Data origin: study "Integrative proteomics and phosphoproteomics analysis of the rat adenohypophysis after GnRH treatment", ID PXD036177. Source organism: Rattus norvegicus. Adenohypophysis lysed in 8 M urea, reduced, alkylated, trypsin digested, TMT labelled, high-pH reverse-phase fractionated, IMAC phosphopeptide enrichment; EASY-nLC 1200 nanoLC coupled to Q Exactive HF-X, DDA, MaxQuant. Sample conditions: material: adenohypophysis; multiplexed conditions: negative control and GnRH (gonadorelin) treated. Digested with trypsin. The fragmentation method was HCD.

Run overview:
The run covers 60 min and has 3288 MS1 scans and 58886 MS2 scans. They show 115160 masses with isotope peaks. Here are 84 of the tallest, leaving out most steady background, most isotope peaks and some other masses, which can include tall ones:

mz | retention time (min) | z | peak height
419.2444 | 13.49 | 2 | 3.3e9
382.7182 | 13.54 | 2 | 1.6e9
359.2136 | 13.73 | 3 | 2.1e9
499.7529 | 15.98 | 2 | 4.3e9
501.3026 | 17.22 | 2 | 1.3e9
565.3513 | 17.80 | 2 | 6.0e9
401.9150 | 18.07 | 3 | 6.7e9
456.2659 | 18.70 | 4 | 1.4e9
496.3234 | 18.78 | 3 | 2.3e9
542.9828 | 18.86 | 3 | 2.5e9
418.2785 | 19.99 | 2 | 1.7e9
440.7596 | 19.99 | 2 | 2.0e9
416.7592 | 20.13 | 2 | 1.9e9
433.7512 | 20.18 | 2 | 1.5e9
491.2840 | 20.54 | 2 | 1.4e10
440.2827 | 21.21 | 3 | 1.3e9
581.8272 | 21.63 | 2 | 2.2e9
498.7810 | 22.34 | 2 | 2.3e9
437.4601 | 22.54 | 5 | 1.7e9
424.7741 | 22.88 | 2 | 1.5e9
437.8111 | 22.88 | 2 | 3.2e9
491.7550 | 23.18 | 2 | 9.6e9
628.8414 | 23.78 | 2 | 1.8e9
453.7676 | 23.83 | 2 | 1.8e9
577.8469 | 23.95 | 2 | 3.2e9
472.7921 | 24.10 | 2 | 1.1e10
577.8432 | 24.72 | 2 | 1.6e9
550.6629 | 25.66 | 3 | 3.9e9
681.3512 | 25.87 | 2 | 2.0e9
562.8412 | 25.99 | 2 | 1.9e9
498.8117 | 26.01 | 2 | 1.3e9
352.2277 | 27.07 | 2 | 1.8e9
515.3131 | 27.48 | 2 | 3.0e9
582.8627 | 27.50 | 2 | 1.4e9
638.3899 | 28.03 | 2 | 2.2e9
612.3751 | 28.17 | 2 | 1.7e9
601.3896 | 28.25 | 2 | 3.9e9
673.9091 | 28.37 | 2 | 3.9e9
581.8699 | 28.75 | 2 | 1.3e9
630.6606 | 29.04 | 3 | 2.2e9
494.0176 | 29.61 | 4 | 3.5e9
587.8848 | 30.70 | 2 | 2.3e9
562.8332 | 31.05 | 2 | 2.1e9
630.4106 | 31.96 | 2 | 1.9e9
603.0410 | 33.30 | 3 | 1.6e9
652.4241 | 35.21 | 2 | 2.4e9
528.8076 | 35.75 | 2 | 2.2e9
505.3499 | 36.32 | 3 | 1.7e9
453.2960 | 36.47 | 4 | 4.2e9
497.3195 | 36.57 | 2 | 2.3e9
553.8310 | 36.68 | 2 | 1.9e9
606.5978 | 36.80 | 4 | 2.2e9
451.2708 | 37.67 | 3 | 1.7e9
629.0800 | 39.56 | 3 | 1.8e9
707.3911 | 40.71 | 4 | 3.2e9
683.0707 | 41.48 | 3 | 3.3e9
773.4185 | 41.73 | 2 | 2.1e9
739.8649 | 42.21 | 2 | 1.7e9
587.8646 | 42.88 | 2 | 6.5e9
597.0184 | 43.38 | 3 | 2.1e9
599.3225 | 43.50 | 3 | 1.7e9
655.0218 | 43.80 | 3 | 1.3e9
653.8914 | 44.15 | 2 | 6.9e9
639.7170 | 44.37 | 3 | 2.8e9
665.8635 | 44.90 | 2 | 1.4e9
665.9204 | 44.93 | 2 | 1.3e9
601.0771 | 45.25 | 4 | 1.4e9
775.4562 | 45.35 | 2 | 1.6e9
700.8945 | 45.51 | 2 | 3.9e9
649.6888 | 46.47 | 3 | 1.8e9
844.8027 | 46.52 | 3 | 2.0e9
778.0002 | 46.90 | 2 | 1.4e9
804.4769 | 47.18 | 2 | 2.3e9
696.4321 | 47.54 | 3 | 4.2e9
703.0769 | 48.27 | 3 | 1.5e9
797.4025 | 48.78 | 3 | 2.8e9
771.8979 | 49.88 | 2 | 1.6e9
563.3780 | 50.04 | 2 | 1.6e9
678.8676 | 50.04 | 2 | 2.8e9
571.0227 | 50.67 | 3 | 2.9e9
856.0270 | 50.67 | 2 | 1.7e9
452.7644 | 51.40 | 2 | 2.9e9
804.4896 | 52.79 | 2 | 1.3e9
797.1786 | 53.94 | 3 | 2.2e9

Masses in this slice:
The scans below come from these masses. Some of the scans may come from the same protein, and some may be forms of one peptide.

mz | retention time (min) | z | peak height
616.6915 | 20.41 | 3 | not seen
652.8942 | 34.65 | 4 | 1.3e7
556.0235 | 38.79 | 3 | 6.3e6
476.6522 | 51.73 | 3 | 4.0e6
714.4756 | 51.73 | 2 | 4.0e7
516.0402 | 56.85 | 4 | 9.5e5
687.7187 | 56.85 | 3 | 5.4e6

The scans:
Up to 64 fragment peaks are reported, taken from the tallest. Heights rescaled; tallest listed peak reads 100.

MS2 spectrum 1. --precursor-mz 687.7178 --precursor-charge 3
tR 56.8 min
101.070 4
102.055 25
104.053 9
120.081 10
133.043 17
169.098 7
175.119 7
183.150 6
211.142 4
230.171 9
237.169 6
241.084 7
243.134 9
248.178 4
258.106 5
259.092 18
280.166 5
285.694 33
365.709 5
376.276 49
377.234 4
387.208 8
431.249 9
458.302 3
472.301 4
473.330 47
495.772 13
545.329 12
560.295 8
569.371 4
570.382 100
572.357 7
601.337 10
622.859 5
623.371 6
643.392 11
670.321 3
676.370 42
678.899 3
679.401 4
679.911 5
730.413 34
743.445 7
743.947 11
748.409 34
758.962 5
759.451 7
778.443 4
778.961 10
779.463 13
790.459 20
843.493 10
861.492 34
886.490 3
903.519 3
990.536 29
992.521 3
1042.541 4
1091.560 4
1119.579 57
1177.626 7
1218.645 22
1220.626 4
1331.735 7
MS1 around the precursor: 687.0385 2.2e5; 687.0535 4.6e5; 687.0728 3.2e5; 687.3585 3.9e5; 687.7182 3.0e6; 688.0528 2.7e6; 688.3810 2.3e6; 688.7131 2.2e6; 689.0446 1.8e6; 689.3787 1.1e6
Peptide call: (tmt)-IEEFLEEVLC(cam)PPK(tmt)
ID confidence: 99%
Protein: Chloride intracellular channel protein 4 (Clic4, Q9Z0W7)
Peak labels:
  102.06 E immonium
  120.08 F immonium
  133.04 C(cam) immonium
  230.17 intact tag
  237.17 y2++
  241.08 internal EE-H2O
  243.13 internal LE
  259.09 internal EE
  285.69 y3++
  365.71 y4++
  376.28 y1
  472.30 b2
  473.33 y2
  570.38 y3
  601.34 b3
  730.41 y4
  748.41 b4
  843.49 y5
  861.49 b5
  990.54 b6
  1119.58 b7
  1218.65 b8
  1331.74 b9

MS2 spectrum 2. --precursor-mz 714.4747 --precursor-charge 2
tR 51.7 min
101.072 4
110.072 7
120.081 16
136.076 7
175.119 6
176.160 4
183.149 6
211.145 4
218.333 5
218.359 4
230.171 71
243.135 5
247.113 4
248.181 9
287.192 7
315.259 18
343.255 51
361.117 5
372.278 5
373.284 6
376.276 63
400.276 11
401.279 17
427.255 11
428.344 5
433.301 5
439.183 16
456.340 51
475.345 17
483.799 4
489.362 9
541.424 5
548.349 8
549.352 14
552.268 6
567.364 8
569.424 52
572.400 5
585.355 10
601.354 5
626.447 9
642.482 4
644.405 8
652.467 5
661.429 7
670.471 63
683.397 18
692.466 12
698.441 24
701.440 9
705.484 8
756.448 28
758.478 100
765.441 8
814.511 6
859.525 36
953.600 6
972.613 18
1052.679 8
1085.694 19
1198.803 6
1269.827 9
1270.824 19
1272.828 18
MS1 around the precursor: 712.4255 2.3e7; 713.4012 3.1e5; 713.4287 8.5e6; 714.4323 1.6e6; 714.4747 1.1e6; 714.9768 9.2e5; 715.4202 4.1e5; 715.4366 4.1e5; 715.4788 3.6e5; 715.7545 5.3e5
Peptide call: (tmt)-LLLTPWVK(tmt)
ID confidence: 99%
Protein: Eukaryotic translation initiation factor 3 subunit A (Eif3a, Q1JU68)
Peak labels:
  230.17 intact tag
  315.26 a1
  343.26 b1
  376.28 y1
  428.34 a2
  456.34 b2
  475.35 y2
  541.42 a3
  569.42 b3
  652.47 b4-H2O
  661.43 y3
  670.47 b4
  758.48 y4
  859.53 y5
  953.60 b6
  972.61 y6
  1052.68 b7
  1085.69 y7

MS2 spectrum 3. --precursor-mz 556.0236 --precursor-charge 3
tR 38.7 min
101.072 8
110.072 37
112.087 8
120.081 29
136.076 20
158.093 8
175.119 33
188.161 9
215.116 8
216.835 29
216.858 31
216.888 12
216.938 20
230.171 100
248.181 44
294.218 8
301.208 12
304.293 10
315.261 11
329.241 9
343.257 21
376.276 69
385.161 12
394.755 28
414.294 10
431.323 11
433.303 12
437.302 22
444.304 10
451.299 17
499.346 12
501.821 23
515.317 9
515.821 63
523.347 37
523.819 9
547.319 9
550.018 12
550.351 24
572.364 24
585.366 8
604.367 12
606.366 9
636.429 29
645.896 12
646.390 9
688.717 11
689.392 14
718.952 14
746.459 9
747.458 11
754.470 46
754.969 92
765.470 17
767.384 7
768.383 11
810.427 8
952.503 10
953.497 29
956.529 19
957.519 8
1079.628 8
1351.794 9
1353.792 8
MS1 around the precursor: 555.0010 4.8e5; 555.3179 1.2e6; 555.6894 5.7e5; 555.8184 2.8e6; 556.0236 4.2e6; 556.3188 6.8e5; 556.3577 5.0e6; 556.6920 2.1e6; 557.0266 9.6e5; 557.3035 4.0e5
Peptide call: (tmt)-K(tmt)SNLELFK(tmt)
ID confidence: 99%
Protein: U2 snRNP-associated SURP motif-containing protein (U2surp, A0A8I5ZXP5)
Peak labels:
  120.08 F immonium
  230.17 intact tag
  294.22 b1++
  376.28 y1
  394.76 b3++
  451.30 b4++
  515.82 b5++
  523.35 y2
  550.02 prec-H2O+++
  550.35 prec-NH3+++
  572.36 b6++
  636.43 y3
  645.90 b7++
  747.46 y4-H2O
  765.47 y4
  1079.63 y7

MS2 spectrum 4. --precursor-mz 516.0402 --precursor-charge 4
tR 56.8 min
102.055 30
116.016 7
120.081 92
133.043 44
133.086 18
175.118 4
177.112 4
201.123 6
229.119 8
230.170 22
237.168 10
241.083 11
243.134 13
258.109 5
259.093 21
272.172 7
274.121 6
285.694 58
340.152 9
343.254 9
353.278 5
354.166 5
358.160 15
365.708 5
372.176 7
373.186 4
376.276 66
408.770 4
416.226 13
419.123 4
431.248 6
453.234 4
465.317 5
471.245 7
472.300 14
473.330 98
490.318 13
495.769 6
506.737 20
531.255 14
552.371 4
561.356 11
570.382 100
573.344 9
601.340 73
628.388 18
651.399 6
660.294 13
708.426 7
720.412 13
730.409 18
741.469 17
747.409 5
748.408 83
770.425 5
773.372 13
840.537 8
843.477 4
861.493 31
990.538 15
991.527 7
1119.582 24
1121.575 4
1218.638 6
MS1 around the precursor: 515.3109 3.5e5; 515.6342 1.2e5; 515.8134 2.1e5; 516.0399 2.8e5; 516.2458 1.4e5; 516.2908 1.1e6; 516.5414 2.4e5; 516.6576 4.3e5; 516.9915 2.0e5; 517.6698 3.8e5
The same neutral mass as scan 1, in a different charge state and at about the same time. Shared peaks include scan 1's b8, y1, y2, y2++, y3, y3++, y4 and y4++.
Peptide call: (tmt)-IEEFLEEVLC(cam)PPK(tmt)
ID confidence: 99%
Protein: Chloride intracellular channel protein 4 (Clic4, Q9Z0W7)
Peak labels:
  102.06 E immonium
  120.08 F immonium
  133.04 C(cam) immonium
  201.12 internal EV-CO
  229.12 internal EV
  230.17 intact tag
  237.17 y2++
  241.08 internal EE-H2O
  243.13 internal LE
  259.09 internal EE
  274.12 internal LC(cam)
  285.69 y3++
  340.15 internal EEV-H2O
  343.25 b1
  354.17 internal LEE-H2O
  358.16 internal EEV
  365.71 y4++
  372.18 internal LEE
  376.28 y1
  471.25 internal LEEV
  472.30 b2
  473.33 y2
  552.37 y3-H2O
  570.38 y3
  573.34 a3
  601.34 b3
  720.41 a4
  730.41 y4
  748.41 b4
  843.48 b5-H2O
  861.49 b5
  990.54 b6
  1119.58 b7
  1218.64 b8

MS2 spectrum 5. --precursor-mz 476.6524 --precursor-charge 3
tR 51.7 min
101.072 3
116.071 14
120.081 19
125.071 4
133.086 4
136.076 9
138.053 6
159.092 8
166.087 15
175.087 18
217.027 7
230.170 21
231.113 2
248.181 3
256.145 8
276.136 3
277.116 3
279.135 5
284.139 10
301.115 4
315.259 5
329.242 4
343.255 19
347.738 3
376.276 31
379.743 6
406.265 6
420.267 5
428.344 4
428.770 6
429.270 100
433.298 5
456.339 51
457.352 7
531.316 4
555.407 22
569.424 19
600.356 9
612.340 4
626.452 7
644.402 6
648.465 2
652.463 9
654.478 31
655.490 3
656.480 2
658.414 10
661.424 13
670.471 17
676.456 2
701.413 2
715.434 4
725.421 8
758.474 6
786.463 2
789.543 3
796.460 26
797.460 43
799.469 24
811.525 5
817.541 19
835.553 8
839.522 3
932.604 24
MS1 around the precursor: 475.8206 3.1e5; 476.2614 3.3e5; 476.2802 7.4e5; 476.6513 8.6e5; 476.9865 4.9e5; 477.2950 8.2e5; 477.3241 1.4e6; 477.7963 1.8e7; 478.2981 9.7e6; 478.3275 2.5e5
Same neutral mass as scan 2, at another charge and at about the same time. Recurring here: scan 2's b1, b2, b3, b4, y1, y3 and y4.
Peptide call: (tmt)-LLLTPWVK(tmt)
ID confidence: 99%
Protein: Eukaryotic translation initiation factor 3 subunit A (Eif3a, Q1JU68)
Peak labels:
  159.09 W immonium
  230.17 intact tag
  315.26 a1
  343.26 b1
  376.28 y1
  379.74 y4++
  428.34 a2
  456.34 b2
  569.42 b3
  644.40 y3-NH3
  652.46 b4-H2O
  661.42 y3
  670.47 b4
  758.47 y4

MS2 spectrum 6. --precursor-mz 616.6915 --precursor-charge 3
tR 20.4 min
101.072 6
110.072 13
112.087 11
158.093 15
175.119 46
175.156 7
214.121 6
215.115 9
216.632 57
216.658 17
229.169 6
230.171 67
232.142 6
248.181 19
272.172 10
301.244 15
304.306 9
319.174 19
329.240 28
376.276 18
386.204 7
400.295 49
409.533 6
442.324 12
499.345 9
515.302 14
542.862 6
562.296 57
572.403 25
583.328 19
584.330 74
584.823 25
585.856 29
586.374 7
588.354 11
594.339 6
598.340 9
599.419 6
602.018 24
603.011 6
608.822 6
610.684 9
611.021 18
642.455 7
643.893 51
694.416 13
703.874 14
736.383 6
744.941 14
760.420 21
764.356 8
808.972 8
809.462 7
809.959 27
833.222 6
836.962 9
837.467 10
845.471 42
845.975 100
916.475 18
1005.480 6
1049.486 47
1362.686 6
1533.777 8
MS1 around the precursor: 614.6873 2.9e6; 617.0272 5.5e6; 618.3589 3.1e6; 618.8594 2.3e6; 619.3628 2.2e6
Peptide call: (tmt)-VIK(tmt)PTSSDTTQGR
ID confidence: 99%
Protein: Testican-1 (Spock1, A0A8I6A6U2)
Peak labels:
  101.07 Q immonium
  112.09 R-NH3 immonium
  158.09 y1-NH3
  175.12 y1
  215.12 y2-NH3
  230.17 intact tag
  232.14 y2
  301.24 a1
  329.24 b1
  400.30 b3++
  442.32 b2
  499.35 b5++
  542.86 b6++
  562.30 y5
  586.37 b7++
  610.68 prec-H2O+++
  611.02 prec-NH3+++
  643.89 b8++
  694.42 b9++
  703.87 y11++
  744.94 b10++
  760.42 y12++
  764.36 y7
  808.97 b11++
  1049.49 y10

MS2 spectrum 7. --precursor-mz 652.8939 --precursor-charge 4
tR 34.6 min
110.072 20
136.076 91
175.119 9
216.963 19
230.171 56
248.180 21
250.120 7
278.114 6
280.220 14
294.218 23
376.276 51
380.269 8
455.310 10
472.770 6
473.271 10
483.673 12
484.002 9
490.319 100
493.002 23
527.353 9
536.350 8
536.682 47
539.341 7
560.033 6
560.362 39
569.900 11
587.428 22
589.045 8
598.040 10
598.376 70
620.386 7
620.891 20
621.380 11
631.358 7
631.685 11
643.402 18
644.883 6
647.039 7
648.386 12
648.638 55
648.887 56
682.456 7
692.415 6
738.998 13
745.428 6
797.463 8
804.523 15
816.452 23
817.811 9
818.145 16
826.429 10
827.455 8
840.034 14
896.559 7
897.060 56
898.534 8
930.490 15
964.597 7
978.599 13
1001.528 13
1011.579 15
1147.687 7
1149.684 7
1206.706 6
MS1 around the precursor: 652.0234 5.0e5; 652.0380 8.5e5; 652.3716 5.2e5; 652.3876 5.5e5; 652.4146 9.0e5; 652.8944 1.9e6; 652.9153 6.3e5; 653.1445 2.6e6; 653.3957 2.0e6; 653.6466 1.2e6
Peptide call: (tmt)-K(tmt)PPK(tmt)PQLMANYYNK(tmt)
ID confidence: 99%
Protein: Eukaryotic translation initiation factor 3 subunit A (Eif3a, Q1JU68)
Peak labels:
  136.08 Y immonium
  230.17 intact tag
  250.12 internal NY-CO
  278.11 internal NY
  294.22 b1++
  376.28 y1
  380.27 b4+++
  455.31 b6+++
  490.32 y2
  493.00 b7+++
  536.68 b8+++
  560.36 b9+++
  569.90 b4++
  587.43 b1
  598.38 b10+++
  648.39 prec-H2O++++
  648.64 prec-NH3++++
  648.89 prec-NH3++++ isotope
  682.46 b6++
  739.00 b7++
  804.52 b8++
  816.45 y4
  840.03 b9++
  897.06 b10++
  930.49 y5
  978.60 b11++
  1001.53 y6

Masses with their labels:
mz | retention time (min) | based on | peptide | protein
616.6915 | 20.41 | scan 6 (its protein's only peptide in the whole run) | (tmt)-VIK(tmt)PTSSDTTQGR | Spock1 (rests on one peptide)
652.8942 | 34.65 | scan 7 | (tmt)-K(tmt)PPK(tmt)PQLMANYYNK(tmt) | Eif3a
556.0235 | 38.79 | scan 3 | (tmt)-K(tmt)SNLELFK(tmt) | U2surp
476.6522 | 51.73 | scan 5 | (tmt)-LLLTPWVK(tmt) | Eif3a
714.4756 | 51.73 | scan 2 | (tmt)-LLLTPWVK(tmt) | Eif3a
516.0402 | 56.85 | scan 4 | (tmt)-IEEFLEEVLC(cam)PPK(tmt) | Clic4
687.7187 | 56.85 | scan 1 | (tmt)-IEEFLEEVLC(cam)PPK(tmt) | Clic4

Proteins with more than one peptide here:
- Scans 2, 5 and 7: 2 peptides of Eukaryotic translation initiation factor 3 subunit A (Eif3a, Q1JU68). These scans cover residues 144-151 and 265-278 of its 1354 residues.